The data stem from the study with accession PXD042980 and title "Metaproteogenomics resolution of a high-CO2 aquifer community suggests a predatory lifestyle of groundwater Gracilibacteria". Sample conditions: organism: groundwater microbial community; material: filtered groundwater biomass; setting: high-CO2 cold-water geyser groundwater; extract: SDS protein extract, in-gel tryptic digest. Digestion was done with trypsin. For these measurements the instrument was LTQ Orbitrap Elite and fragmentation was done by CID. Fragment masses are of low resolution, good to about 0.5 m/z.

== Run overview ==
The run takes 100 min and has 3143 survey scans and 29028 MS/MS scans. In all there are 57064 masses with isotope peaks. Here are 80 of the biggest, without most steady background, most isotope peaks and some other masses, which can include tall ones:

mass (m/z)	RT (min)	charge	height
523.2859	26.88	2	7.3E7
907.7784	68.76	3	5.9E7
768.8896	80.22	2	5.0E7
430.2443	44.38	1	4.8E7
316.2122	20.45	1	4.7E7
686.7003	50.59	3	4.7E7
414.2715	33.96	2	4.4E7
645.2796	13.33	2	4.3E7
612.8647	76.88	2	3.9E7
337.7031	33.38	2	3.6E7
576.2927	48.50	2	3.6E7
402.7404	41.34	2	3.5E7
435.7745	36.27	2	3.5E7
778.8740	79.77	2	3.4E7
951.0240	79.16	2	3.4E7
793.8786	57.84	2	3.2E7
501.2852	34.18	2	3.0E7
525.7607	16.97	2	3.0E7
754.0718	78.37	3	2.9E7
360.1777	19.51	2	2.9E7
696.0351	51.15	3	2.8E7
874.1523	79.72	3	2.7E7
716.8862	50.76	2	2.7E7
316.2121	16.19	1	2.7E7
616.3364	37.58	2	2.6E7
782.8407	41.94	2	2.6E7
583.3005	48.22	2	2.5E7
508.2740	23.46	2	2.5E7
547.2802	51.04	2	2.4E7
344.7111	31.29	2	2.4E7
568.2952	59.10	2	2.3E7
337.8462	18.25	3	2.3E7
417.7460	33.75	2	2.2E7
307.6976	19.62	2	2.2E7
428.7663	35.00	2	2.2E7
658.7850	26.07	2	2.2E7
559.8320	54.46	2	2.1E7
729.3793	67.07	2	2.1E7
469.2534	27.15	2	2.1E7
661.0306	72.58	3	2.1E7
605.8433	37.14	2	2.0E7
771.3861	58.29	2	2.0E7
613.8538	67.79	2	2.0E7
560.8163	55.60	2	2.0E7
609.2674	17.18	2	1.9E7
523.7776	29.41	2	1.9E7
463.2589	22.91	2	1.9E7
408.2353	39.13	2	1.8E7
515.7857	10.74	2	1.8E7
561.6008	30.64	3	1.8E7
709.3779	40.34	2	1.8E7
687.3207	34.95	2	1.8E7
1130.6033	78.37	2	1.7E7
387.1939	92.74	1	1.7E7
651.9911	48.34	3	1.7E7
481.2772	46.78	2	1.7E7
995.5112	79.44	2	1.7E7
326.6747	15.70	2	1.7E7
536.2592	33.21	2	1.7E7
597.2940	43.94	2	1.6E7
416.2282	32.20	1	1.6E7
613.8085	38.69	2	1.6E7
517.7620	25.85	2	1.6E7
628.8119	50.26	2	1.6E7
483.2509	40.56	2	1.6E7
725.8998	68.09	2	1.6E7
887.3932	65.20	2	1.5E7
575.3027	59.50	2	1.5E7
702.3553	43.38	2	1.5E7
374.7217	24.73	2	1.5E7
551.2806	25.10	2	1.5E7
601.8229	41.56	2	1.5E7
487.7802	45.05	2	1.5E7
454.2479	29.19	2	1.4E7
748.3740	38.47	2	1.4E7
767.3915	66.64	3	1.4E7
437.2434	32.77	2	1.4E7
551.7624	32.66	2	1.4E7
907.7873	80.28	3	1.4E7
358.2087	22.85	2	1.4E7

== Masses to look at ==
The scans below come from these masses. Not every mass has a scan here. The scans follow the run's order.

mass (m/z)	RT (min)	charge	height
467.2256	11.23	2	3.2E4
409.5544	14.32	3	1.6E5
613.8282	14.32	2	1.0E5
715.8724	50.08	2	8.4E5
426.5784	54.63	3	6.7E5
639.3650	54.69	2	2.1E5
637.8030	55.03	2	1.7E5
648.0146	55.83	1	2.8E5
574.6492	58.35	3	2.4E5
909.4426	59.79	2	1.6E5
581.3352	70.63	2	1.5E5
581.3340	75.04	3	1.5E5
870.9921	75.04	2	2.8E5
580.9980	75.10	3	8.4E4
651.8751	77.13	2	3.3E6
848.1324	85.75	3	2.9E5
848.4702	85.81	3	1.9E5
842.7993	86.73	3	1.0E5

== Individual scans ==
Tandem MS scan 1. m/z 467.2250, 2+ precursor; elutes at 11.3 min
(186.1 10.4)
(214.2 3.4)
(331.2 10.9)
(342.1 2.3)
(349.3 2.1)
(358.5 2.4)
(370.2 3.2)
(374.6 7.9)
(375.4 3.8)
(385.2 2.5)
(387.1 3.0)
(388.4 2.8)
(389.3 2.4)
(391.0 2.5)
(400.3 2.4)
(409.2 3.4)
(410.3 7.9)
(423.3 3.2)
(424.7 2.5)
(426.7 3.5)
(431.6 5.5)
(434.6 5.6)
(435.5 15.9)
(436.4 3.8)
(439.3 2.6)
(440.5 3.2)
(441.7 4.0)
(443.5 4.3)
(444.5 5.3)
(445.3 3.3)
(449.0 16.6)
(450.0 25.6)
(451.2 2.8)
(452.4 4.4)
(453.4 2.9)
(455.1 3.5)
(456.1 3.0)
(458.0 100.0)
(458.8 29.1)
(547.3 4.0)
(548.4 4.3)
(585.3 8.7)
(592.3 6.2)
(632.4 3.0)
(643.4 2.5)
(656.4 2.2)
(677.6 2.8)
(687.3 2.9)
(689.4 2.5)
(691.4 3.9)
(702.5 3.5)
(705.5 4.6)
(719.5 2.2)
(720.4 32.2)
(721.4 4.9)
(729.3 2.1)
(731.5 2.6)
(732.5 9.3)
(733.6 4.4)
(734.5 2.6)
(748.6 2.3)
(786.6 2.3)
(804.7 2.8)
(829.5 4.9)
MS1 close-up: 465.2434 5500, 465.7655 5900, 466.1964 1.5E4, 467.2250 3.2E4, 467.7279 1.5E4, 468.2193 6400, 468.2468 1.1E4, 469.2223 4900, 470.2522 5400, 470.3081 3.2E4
Fragment ions: none
Proposed peptide: not identified

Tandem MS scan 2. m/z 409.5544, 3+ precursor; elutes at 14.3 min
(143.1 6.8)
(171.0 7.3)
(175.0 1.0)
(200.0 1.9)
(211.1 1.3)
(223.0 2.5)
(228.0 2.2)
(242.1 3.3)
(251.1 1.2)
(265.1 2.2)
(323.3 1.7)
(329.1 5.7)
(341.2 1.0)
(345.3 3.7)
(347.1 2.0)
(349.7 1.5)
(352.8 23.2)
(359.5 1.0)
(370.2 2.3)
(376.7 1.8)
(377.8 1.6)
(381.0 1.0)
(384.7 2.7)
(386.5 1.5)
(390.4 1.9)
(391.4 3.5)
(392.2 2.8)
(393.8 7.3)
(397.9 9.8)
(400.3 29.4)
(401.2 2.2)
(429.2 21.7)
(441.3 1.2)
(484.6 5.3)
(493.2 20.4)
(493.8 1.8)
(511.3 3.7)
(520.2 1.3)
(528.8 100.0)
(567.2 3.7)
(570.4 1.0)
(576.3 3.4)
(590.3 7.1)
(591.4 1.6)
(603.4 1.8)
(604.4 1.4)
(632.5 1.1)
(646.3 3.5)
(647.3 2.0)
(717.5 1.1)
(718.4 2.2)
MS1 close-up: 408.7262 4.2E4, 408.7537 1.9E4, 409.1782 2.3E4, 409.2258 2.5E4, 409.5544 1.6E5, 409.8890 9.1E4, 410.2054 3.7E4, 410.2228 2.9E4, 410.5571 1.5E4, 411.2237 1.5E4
Fragment ions: 265.1 = y4++; 393.8 = y6++ +EK; 429.2 = y7++ +A; 493.2 = y8++ +Q; 528.8 = y9++ +A; 352.8 = y9+++; 171.0 = b2 +GL; 242.1 = b3 +A; 370.2 = b4 +Q; 397.9 = b8++; 511.3 = y4-H2O; 143.1 = a2
Proposed peptide: GLAQAEKPEQR
Reliability: 99%
Next best: -

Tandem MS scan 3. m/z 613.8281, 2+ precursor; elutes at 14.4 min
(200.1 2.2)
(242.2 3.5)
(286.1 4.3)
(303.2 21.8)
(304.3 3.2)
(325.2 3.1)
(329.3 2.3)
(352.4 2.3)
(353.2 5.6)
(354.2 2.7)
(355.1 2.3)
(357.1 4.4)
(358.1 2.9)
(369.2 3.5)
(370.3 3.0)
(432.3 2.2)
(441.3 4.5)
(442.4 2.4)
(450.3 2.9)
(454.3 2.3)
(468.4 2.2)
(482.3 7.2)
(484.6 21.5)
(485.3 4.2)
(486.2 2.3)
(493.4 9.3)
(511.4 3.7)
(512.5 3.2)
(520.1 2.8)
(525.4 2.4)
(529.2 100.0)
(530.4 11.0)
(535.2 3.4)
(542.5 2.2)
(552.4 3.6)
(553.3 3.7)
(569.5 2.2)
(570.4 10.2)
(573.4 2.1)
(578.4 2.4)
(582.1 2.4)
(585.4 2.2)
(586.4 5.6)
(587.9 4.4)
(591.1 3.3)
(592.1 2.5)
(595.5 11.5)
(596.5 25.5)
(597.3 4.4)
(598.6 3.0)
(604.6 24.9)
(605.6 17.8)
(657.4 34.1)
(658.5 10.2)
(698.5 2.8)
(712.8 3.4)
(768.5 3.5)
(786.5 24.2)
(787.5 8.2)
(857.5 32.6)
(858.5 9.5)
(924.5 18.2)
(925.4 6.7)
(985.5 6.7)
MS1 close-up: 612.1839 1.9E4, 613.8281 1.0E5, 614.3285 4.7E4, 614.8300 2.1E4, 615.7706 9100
The same neutral mass as scan 2, at another charge and at about the same time. Shared peaks include scan 2's b3, b4 and y8++.
Fragment ions: 303.2 = y2 +QR; 432.3 = y3 +E; 529.2 = y4 +P; 657.4 = y5 +K; 786.5 = y6 +E; 857.5 = y7 +A; 985.5 = y8 +Q; 493.4 = y8++; 585.4 = y10++ +LA; 242.2 = b3 +GLA; 370.3 = b4 +Q; 441.3 = b5 +A; 570.4 = b6 +E; 698.5 = b7 +K; 924.5 = b9 +PE; 286.1 = y2-NH3; 768.5 = y6-H2O; 353.2 = b4-NH3; 552.4 = b6-H2O; 553.3 = b6-NH3; 530.4 = y4 isotope; 658.5 = y5 isotope; 787.5 = y6 isotope; 858.5 = y7 isotope; 925.4 = b9 isotope
Proposed peptide: GLAQAEKPEQR
Reliability: 99%
Next best: -

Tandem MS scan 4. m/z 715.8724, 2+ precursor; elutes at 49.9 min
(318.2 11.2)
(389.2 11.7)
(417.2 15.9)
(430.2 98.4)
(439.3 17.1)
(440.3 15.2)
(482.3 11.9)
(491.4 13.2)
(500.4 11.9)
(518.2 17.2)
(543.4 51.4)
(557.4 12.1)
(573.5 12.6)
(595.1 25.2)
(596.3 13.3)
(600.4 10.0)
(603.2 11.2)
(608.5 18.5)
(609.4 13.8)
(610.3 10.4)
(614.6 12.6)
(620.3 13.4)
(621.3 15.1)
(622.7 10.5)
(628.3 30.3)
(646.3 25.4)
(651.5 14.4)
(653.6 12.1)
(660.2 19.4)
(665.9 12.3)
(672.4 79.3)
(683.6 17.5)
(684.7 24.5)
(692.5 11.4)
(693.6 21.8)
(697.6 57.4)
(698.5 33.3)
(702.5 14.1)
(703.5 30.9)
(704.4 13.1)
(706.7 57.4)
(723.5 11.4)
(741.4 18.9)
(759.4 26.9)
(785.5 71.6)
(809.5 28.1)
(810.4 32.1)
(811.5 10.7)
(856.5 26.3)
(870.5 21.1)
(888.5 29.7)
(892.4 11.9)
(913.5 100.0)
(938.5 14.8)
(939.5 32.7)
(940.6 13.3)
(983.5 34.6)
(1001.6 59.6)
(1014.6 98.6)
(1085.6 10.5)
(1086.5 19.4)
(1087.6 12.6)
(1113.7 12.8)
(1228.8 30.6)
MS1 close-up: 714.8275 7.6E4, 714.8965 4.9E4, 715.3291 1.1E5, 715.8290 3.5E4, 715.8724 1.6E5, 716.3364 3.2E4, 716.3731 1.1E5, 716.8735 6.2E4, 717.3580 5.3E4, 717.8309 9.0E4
Fragment ions: 430.2 = y4; 543.4 = y5 +L; 672.4 = y6 +E; 785.5 = y7 +I; 856.5 = y8 +A; 913.5 = y9 +G; 1014.6 = y10 +T; 1113.7 = y11 +V; 1228.8 = y12 +D; 318.2 = b3 +TTD; 417.2 = b4 +V; 518.2 = b5 +T; 646.3 = b7 +GA; 759.4 = b8 +I; 888.5 = b9 +E; 1001.6 = b10 +L; 500.4 = b5-H2O; 628.3 = b7-H2O; 741.4 = b8-H2O; 870.5 = b9-H2O; 983.5 = b10-H2O; 389.2 = a4; 557.4 = b6-H2O or y11++; 706.7 = parent-H2O++
Proposed peptide: TTDVTGAIELPEGK
Reliability: 99%
Next best: -

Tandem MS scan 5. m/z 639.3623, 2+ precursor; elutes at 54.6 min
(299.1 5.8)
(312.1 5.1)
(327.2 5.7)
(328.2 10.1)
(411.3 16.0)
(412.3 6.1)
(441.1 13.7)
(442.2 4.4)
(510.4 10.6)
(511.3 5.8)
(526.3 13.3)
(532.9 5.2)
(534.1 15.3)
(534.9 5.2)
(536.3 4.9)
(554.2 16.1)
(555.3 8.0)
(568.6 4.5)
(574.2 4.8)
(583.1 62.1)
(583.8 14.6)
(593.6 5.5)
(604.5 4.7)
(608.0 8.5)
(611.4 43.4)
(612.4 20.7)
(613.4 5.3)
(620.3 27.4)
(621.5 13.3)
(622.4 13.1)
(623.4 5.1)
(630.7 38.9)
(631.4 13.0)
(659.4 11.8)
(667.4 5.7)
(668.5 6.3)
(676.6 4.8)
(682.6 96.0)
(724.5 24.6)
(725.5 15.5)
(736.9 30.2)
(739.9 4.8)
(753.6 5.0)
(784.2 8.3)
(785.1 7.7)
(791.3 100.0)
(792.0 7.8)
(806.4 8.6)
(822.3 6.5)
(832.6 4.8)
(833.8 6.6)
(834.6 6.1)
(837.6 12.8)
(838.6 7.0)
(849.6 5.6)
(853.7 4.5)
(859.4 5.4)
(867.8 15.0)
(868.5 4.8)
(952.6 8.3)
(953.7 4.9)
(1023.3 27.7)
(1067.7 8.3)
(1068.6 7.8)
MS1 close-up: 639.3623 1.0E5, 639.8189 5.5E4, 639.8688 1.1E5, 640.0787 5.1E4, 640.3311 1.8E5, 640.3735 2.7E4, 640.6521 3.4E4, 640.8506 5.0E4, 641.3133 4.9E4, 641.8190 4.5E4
Fragment ions: 312.1 = y2 +HR; 411.3 = y3 +V; 510.4 = y4 +V; 611.4 = y5 +T; 724.5 = y6 +I; 952.6 = y8 +LD; 1067.7 = y9 +D; 583.1 = y10++ +P; 554.2 = b5; 667.4 = b6 +I; 536.3 = b5-H2O; 849.6 = b8-H2O; 526.3 = a5; 630.7 = parent-H2O++; 412.3 = y3 isotope; 555.3 = b5 isotope; 612.4 = y5 isotope; 953.7 = y8 isotope
Proposed peptide: LPDLDITVVHR
Reliability: 98%
Next best: -

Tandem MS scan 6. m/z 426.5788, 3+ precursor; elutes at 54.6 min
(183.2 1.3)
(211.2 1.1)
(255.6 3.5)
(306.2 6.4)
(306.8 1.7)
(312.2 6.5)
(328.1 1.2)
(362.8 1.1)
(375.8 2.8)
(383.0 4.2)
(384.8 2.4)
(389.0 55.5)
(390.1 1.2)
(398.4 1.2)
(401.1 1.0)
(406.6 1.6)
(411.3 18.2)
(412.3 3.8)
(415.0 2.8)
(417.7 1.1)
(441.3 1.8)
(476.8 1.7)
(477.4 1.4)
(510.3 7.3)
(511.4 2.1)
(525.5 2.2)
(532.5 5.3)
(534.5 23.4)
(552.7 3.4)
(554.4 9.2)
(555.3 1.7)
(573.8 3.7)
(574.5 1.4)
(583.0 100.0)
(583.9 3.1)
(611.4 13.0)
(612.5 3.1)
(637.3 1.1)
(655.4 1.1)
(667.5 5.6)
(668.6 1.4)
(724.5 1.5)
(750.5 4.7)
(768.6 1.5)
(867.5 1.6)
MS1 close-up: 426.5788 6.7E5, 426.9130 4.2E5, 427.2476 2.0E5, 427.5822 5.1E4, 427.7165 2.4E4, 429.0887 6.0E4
Same neutral mass as scan 5, at another charge and at about the same time. The peaks in common include scan 5's b5, b6, y2, y3, y4, y5, y6 and y10++.
Fragment ions: 312.2 = y2 +HR; 411.3 = y3 +V; 510.3 = y4 +V; 255.6 = y4++; 611.4 = y5 +T; 306.2 = y5++; 724.5 = y6 +I; 534.5 = y9++ +DLD; 583.0 = y10++ +P; 389.0 = y10+++; 554.4 = b5; 667.5 = b6 +I; 384.8 = b7++ +T; 867.5 = b8 +V; 525.5 = y9-H2O++; 573.8 = y10-H2O++; 750.5 = b7-H2O; 375.8 = b7-H2O++; 412.3 = y3 isotope; 511.4 = y4 isotope; 555.3 = b5 isotope; 612.5 = y5 isotope; 668.6 = b6 isotope
Proposed peptide: LPDLDITVVHR
Reliability: 99%
Next best: -

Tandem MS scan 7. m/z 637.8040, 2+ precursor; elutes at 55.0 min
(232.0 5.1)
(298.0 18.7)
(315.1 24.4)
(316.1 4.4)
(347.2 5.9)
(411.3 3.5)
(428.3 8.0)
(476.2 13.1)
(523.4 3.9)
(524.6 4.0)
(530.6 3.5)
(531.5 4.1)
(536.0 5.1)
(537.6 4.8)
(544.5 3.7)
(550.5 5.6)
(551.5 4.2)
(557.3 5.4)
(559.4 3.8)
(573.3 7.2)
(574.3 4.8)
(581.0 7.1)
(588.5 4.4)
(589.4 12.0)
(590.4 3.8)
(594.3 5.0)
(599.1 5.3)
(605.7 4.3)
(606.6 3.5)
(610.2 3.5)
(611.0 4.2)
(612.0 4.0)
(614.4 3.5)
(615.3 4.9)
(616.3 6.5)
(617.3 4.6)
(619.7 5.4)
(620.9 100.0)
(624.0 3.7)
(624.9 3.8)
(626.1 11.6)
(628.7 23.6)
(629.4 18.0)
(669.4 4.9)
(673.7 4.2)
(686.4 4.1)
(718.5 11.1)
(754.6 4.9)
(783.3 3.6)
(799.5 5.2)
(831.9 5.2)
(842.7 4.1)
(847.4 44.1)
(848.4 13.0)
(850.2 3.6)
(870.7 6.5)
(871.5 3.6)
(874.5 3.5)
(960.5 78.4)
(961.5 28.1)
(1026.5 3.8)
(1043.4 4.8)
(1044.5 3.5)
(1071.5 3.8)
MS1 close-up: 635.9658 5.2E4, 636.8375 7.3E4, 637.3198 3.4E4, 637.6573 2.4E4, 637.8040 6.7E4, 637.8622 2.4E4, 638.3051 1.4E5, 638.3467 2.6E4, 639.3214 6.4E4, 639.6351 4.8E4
Fragment ions: 347.2 = y3 +DGR; 476.2 = y4 +E; 589.4 = y5 +I; 718.5 = y6 +E; 847.4 = y7 +E; 960.5 = y8 +I; 315.1 = b2 +WQ; 428.3 = b3 +I; 557.3 = b4 +E; 686.4 = b5 +E; 799.5 = b6 +I; 1043.4 = b8 +ED; 1071.5 = y9-NH3; 298.0 = b2-NH3; 411.3 = b3-NH3; 1026.5 = b8-NH3; 628.7 = parent-H2O++; 590.4 = y5 isotope; 848.4 = y7 isotope; 961.5 = y8 isotope; 1044.5 = b8 isotope
Proposed peptide: WQIEEIEDGR
Reliability: 99%
Next best: -

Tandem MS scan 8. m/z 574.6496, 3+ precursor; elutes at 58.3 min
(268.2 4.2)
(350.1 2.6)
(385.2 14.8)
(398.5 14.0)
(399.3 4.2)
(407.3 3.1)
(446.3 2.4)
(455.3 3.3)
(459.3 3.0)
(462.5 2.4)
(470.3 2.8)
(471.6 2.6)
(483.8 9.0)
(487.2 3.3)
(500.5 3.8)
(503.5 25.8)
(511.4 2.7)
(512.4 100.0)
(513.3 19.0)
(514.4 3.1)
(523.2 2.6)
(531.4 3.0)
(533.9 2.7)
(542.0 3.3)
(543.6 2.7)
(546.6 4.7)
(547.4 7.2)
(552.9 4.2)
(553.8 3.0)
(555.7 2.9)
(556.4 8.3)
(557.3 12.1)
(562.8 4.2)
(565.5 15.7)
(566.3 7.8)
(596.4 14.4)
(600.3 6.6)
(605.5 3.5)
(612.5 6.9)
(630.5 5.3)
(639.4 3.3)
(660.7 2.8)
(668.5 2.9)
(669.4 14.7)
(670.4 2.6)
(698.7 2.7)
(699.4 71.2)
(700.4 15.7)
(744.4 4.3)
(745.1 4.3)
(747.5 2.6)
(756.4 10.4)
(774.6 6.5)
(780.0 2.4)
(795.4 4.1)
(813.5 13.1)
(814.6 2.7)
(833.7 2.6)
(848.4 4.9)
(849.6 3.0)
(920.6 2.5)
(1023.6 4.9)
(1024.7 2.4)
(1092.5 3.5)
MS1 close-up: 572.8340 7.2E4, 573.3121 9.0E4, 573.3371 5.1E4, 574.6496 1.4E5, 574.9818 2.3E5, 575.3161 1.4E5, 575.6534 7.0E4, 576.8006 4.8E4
Fragment ions: 385.2 = y3 +PLR; 513.3 = y4 +Q; 612.5 = y5 +V; 756.4 = y7 +GS; 813.5 = y8 +G; 407.3 = y8++; 487.2 = b4; 600.3 = b5 +I; 483.8 = b9++; 605.5 = b12++ +GSV; 669.4 = b13++ +Q; 596.4 = b12-H2O++; 503.5 = b10-H2O++ or y10-H2O++; 512.4 = y10++ or b10++; 699.4 = y6 or b6; 514.4 = y4 isotope; 814.6 = y8 isotope
Proposed peptide: HYADIVPLGGSVQPLR
Reliability: 99%
Next best: -

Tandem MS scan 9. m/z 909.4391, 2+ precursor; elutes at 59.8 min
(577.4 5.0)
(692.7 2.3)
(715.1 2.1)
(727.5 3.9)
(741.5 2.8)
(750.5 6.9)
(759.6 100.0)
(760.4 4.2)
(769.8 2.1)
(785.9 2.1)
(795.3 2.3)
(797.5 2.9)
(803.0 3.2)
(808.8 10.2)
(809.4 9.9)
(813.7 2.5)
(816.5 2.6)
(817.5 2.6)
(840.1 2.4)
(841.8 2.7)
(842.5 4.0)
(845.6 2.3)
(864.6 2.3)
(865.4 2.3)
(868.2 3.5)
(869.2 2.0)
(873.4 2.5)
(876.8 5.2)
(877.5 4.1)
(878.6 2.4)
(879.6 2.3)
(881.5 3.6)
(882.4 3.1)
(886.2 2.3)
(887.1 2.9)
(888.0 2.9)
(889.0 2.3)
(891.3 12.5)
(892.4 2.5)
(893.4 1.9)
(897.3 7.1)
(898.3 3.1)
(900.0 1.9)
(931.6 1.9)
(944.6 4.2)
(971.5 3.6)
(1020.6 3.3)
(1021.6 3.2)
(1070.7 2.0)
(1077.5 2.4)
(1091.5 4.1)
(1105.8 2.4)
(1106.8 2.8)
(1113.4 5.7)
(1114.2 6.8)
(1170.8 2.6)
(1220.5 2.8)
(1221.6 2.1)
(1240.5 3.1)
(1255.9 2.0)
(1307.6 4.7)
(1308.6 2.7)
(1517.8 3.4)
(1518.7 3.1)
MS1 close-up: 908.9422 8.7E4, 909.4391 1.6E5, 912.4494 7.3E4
Fragment ions: 577.4 = y5; 797.5 = y7 +GY; 944.6 = y8 +F; 1091.5 = y9 +M(ox); 1307.6 = y11 +SE; 1517.8 = y13 +PL; 759.6 = y13++; 808.8 = y14++ +V; 1020.6 = b9; 1077.5 = b10 +G; 1240.5 = b11 +Y; 1308.6 = y11 isotope; 1518.7 = y13 isotope
Proposed peptide: AEVPLSEM(ox)FGYSTTLR via the M+1 peak
Reliability: 99%
Next best: -

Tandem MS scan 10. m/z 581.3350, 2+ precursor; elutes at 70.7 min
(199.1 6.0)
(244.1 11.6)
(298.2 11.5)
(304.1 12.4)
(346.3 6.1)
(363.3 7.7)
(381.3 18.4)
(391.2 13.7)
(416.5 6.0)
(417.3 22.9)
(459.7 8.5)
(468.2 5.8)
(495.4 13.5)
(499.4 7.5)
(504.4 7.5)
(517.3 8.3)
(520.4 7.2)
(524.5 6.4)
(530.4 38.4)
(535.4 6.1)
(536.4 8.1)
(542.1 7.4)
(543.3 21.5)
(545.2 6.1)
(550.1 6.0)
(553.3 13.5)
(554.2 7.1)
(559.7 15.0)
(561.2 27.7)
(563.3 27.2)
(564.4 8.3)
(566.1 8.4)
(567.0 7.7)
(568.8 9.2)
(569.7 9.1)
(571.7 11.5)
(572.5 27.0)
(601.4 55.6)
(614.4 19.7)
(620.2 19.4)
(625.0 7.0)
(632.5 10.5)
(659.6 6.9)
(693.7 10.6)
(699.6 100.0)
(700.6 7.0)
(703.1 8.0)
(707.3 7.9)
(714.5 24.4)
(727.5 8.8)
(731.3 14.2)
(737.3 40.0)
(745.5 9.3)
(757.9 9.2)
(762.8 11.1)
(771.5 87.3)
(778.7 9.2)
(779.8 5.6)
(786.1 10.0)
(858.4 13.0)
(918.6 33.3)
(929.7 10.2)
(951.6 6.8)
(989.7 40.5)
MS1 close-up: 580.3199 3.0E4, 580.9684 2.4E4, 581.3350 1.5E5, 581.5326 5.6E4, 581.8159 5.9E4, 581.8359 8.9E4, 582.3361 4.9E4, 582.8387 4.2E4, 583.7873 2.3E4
Fragment ions: 304.1 = y2 +ER; 417.3 = y3 +L; 530.4 = y4 +L; 601.4 = y5 +A; 714.5 = y6 +L; 771.5 = y7 +G; 918.6 = y8 +F; 459.7 = y8++; 989.7 = y9 +A; 495.4 = y9++; 244.1 = b3 +TAA; 391.2 = b4 +F; 632.5 = b7 +GLA; 745.5 = b8 +L; 858.4 = b9 +L; 543.3 = b6-H2O; 614.4 = b7-H2O; 727.5 = b8-H2O; 363.3 = a4; 572.5 = parent-H2O++
Proposed peptide: TAAFGLALLER
Reliability: 99%
Next best: -

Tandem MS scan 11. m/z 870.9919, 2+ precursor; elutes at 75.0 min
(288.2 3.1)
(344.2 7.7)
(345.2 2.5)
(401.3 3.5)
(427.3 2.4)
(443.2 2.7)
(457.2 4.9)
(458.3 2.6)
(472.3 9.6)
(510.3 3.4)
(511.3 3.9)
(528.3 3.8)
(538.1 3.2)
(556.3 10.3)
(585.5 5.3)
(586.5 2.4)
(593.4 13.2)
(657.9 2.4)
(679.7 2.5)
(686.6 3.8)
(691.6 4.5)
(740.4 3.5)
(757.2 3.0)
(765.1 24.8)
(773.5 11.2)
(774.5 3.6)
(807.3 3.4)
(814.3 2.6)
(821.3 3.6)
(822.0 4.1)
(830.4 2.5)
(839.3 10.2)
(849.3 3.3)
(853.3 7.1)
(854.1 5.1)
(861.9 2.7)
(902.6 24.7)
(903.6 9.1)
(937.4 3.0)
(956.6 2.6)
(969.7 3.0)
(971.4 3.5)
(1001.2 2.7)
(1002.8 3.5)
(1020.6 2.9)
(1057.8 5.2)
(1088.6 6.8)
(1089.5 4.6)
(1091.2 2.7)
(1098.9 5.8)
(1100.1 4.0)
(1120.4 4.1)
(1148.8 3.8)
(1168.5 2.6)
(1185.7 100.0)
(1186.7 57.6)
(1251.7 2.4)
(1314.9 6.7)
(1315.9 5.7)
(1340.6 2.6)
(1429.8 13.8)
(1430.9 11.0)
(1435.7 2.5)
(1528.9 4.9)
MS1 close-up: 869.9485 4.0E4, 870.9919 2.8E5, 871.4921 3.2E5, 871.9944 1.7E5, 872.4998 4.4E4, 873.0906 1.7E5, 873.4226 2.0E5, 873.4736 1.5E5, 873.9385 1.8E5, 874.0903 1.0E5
Fragment ions: 288.2 = y2 +LR; 401.3 = y3 +I; 472.3 = y4 +A; 585.5 = y5 +I; 686.6 = y6 +T; 773.5 = y7 +S; 902.6 = y8 +E; 1088.6 = y10 +SV; 1185.7 = y11 +P; 593.4 = y11++; 1314.9 = y12 +E; 657.9 = y12++; 1429.8 = y13 +D; 1528.9 = y14 +V; 765.1 = y14++; 427.3 = b4; 556.3 = b5 +E; 740.4 = b7 +PS; 1251.7 = b12-H2O; 528.3 = a5; 586.5 = y5 isotope; 774.5 = y7 isotope; 903.6 = y8 isotope; 1089.5 = y10 isotope; 1186.7 = y11 isotope; 1315.9 = y12 isotope; 1430.9 = y13 isotope
Proposed peptide: VLVDEPSVESTIAILR
Reliability: 99%
Next best: -

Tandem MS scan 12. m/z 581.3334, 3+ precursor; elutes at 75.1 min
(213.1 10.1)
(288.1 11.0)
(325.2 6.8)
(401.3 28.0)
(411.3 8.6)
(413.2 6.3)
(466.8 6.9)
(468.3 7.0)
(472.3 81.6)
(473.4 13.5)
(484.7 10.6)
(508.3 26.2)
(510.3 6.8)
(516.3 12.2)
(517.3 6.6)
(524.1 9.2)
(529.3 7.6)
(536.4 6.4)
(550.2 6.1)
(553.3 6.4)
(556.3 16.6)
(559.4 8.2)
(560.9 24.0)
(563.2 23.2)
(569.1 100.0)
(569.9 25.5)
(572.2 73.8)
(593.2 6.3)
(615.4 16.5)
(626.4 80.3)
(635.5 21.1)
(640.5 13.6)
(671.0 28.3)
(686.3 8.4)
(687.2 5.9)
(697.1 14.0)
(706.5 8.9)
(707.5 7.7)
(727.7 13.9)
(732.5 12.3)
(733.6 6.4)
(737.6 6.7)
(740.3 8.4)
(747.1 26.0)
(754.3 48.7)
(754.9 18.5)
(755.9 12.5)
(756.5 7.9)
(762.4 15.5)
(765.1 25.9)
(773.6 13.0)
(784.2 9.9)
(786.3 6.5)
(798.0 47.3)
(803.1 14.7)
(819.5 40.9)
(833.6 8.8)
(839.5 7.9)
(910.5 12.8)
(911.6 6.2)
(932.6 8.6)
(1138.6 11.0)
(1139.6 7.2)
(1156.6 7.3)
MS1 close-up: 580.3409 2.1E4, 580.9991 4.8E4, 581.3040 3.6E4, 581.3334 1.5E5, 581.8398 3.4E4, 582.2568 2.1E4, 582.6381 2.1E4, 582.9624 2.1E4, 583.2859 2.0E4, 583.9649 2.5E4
Fragment ions: 288.1 = y2 +LR; 401.3 = y3 +I; 472.3 = y4 +A; 686.3 = y6 +TI; 773.6 = y7 +S; 593.2 = y11++; 765.1 = y14++ +VDE; 213.1 = b2 +VL; 556.3 = b5 +VDE; 740.3 = b7 +PS; 839.5 = b8 +V; 484.7 = b9++ +E; 1156.6 = b11 +ST; 635.5 = b12++ +I; 671.0 = b13++ +A; 727.7 = b14++ +I; 784.2 = b15++ +L; 706.5 = y13-H2O++; 411.3 = b8-H2O++; 1138.6 = b11-H2O; 626.4 = b12-H2O++; 473.4 = y4 isotope; 1139.6 = b11-H2O isotope
Proposed peptide: VLVDEPSVESTIAILR via the M+1 peak
Reliability: 99%
Next best: -

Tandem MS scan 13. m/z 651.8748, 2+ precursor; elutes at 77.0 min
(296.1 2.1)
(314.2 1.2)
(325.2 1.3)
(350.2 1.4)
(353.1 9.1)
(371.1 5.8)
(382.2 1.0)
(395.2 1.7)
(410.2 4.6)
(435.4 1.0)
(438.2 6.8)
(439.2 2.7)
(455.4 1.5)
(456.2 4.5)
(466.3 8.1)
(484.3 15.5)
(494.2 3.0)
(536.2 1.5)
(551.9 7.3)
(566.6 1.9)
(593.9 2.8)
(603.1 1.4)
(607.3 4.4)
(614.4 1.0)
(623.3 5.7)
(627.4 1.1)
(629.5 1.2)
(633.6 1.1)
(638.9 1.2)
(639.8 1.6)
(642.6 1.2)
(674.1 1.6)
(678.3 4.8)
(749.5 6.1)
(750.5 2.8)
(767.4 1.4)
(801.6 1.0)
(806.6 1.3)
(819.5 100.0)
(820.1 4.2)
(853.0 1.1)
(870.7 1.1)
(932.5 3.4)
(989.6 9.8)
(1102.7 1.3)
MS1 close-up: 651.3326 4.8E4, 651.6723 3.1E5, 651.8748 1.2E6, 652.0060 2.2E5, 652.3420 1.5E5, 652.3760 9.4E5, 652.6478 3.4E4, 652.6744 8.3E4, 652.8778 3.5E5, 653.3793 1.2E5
Fragment ions: 623.3 = y5; 819.5 = y7 +PV; 410.2 = y7++; 932.5 = y8 +L; 989.6 = y9 +G; 551.9 = y10++ +L; 371.1 = b4; 484.3 = b5 +L; 767.4 = b8 +PVS; 296.1 = b3-H2O; 353.1 = b4-H2O; 466.3 = b5-H2O; 749.5 = b8-H2O; 456.2 = a5; 750.5 = b8-H2O isotope
Proposed peptide: EALGLPVSTLFR
Reliability: 99%
Next best: -

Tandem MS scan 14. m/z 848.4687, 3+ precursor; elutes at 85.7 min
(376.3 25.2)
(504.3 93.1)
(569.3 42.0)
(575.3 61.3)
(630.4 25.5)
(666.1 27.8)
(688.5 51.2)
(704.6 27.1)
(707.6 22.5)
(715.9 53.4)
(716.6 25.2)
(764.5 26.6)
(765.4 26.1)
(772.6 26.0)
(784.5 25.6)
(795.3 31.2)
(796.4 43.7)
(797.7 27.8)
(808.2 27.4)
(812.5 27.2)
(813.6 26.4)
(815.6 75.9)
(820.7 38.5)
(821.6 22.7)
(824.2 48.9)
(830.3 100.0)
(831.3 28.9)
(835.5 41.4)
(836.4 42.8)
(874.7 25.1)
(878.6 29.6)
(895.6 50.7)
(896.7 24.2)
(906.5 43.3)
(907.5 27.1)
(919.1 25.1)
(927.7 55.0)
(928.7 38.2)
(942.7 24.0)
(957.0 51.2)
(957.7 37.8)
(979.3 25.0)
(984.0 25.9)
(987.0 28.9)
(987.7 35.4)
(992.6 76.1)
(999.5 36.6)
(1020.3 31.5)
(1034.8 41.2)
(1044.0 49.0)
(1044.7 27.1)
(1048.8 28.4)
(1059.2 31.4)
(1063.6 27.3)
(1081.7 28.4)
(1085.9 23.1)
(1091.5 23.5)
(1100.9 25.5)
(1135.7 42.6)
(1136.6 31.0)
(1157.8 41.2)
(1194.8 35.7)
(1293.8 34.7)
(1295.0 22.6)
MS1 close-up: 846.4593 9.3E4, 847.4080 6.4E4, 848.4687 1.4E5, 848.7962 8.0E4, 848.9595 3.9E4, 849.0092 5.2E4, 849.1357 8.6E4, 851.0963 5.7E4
Fragment ions: 376.3 = y3 +NSR; 504.3 = y4 +Q; 575.3 = y5 +A; 688.5 = y6 +L; 835.5 = y7 +M(ox); 906.5 = y8 +A; 1135.7 = y10 +TQ; 795.3 = y14++; 824.2 = y15++ +G; 987.0 = y18++ +NLV; 1044.0 = y19++ +I; 569.3 = b5; 796.4 = b7 +NL; 895.6 = b8 +V; 1081.7 = b10 +GE; 1194.8 = b11 +L; 1293.8 = b12 +V; 927.7 = b17++; 984.0 = b18++ +L; 878.6 = b8-NH3; 1063.6 = b10-H2O; 896.7 = b8 isotope; 907.5 = y8 isotope; 1136.6 = y10 isotope; 1295.0 = b12 isotope
Proposed peptide: VDQLINLVGELVITQAM(ox)LAQNSR via the M+2 peak
Reliability: 99%
Next best: -

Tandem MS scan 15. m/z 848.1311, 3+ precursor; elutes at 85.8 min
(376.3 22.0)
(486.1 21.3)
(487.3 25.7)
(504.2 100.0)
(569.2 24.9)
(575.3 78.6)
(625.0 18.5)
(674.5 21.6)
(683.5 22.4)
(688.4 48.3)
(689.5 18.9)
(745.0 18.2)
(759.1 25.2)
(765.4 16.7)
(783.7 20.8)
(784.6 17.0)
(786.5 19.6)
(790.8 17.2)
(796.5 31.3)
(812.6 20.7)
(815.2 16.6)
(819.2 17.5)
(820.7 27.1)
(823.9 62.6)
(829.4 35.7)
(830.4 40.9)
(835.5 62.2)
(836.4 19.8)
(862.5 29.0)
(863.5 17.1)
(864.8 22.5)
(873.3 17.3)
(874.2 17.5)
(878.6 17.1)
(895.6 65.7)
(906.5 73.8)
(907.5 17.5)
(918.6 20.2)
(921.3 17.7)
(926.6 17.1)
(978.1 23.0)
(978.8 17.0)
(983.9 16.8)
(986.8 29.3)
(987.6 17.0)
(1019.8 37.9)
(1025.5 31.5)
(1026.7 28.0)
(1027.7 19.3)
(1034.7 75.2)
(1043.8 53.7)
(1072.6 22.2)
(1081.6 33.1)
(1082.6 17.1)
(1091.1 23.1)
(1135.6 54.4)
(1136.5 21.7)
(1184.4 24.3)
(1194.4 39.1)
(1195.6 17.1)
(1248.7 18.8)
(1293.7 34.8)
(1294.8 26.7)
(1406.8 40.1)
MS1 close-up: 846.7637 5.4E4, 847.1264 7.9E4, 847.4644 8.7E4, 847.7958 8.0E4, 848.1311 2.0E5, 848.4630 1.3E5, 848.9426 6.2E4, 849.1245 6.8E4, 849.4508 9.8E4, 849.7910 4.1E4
Fragment ions: 376.3 = y3 +NSR; 504.2 = y4 +Q; 575.3 = y5 +A; 688.4 = y6 +L; 835.5 = y7 +M(ox); 906.5 = y8 +A; 1135.6 = y10 +TQ; 1248.7 = y11 +I; 625.0 = y11++; 674.5 = y12++ +V; 823.9 = y15++ +GEL; 1043.8 = y19++; 569.2 = b5; 683.5 = b6 +N; 796.5 = b7 +L; 895.6 = b8 +V; 1081.6 = b10 +GE; 1293.7 = b12 +LV; 1406.8 = b13 +I; 983.9 = b18++; 1019.8 = b19++ +A; 1184.4 = b22++ +QNS; 786.5 = y14-H2O++; 978.1 = y18-H2O++; 878.6 = b8-NH3; 918.6 = b17-H2O++; 1034.7 = y9 or y19-H2O++; 689.5 = y6 isotope; 836.4 = y7 isotope; 907.5 = y8 isotope; 1082.6 = b10 isotope; 1136.5 = y10 isotope; 1294.8 = b12 isotope
Proposed peptide: VDQLINLVGELVITQAM(ox)LAQNSR via the M+1 peak
Reliability: 99%
Next best: -

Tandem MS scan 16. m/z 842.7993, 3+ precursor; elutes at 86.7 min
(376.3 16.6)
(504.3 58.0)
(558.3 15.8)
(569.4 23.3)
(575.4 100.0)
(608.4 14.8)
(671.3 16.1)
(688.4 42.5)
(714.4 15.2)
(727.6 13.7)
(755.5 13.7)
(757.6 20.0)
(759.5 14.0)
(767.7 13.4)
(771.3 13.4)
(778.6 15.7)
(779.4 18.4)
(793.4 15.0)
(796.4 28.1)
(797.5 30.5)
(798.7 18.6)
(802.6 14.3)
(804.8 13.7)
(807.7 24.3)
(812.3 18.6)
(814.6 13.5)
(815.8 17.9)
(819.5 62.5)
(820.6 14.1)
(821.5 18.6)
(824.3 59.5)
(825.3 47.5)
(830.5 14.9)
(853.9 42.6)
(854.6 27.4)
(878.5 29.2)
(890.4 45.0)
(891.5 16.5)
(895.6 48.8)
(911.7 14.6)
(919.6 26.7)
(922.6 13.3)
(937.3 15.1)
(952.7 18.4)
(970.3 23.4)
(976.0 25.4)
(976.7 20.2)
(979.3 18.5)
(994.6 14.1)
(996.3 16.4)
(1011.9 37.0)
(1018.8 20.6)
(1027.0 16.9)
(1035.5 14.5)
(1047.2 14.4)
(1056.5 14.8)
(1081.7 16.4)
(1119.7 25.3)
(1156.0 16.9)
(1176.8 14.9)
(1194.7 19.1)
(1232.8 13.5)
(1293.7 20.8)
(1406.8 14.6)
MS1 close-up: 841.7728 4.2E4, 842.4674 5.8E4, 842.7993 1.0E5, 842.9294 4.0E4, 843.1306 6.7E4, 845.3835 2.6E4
Fragment ions: 376.3 = y3 +NSR; 504.3 = y4 +Q; 575.4 = y5 +A; 688.4 = y6 +L; 819.5 = y7 +M; 890.4 = y8 +A; 1119.7 = y10 +TQ; 1232.8 = y11 +I; 979.3 = y18++; 1035.5 = y19++ +I; 569.4 = b5; 796.4 = b7 +NL; 895.6 = b8 +V; 952.7 = b9 +G; 1081.7 = b10 +E; 1194.7 = b11 +L; 1293.7 = b12 +V; 1406.8 = b13 +I; 853.9 = b16++ +TQA; 919.6 = b17++ +M; 1011.9 = b19++ +LA; 558.3 = y5-NH3; 671.3 = y6-NH3; 878.5 = b8-NH3; 778.6 = y14-H2O++ or b7-H2O; 820.6 = y7 isotope; 891.5 = y8 isotope
Proposed peptide: VDQLINLVGELVITQAMLAQNSR via the M+1 peak
Reliability: 99%
Next best: -

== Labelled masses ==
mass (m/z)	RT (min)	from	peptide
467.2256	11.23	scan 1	unassigned
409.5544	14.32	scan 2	GLAQAEKPEQR
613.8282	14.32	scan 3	GLAQAEKPEQR
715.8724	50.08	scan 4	TTDVTGAIELPEGK
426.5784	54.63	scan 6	LPDLDITVVHR
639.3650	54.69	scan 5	LPDLDITVVHR
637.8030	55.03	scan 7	WQIEEIEDGR
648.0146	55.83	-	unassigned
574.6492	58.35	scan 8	HYADIVPLGGSVQPLR
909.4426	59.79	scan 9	AEVPLSEM(ox)FGYSTTLR via the M+1 peak
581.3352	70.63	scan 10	TAAFGLALLER
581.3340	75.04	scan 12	VLVDEPSVESTIAILR via the M+1 peak
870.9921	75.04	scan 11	VLVDEPSVESTIAILR
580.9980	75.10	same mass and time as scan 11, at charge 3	VLVDEPSVESTIAILR
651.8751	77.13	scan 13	EALGLPVSTLFR
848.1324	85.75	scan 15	VDQLINLVGELVITQAM(ox)LAQNSR via the M+1 peak
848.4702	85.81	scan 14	VDQLINLVGELVITQAM(ox)LAQNSR via the M+2 peak
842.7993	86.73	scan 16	VDQLINLVGELVITQAMLAQNSR via the M+1 peak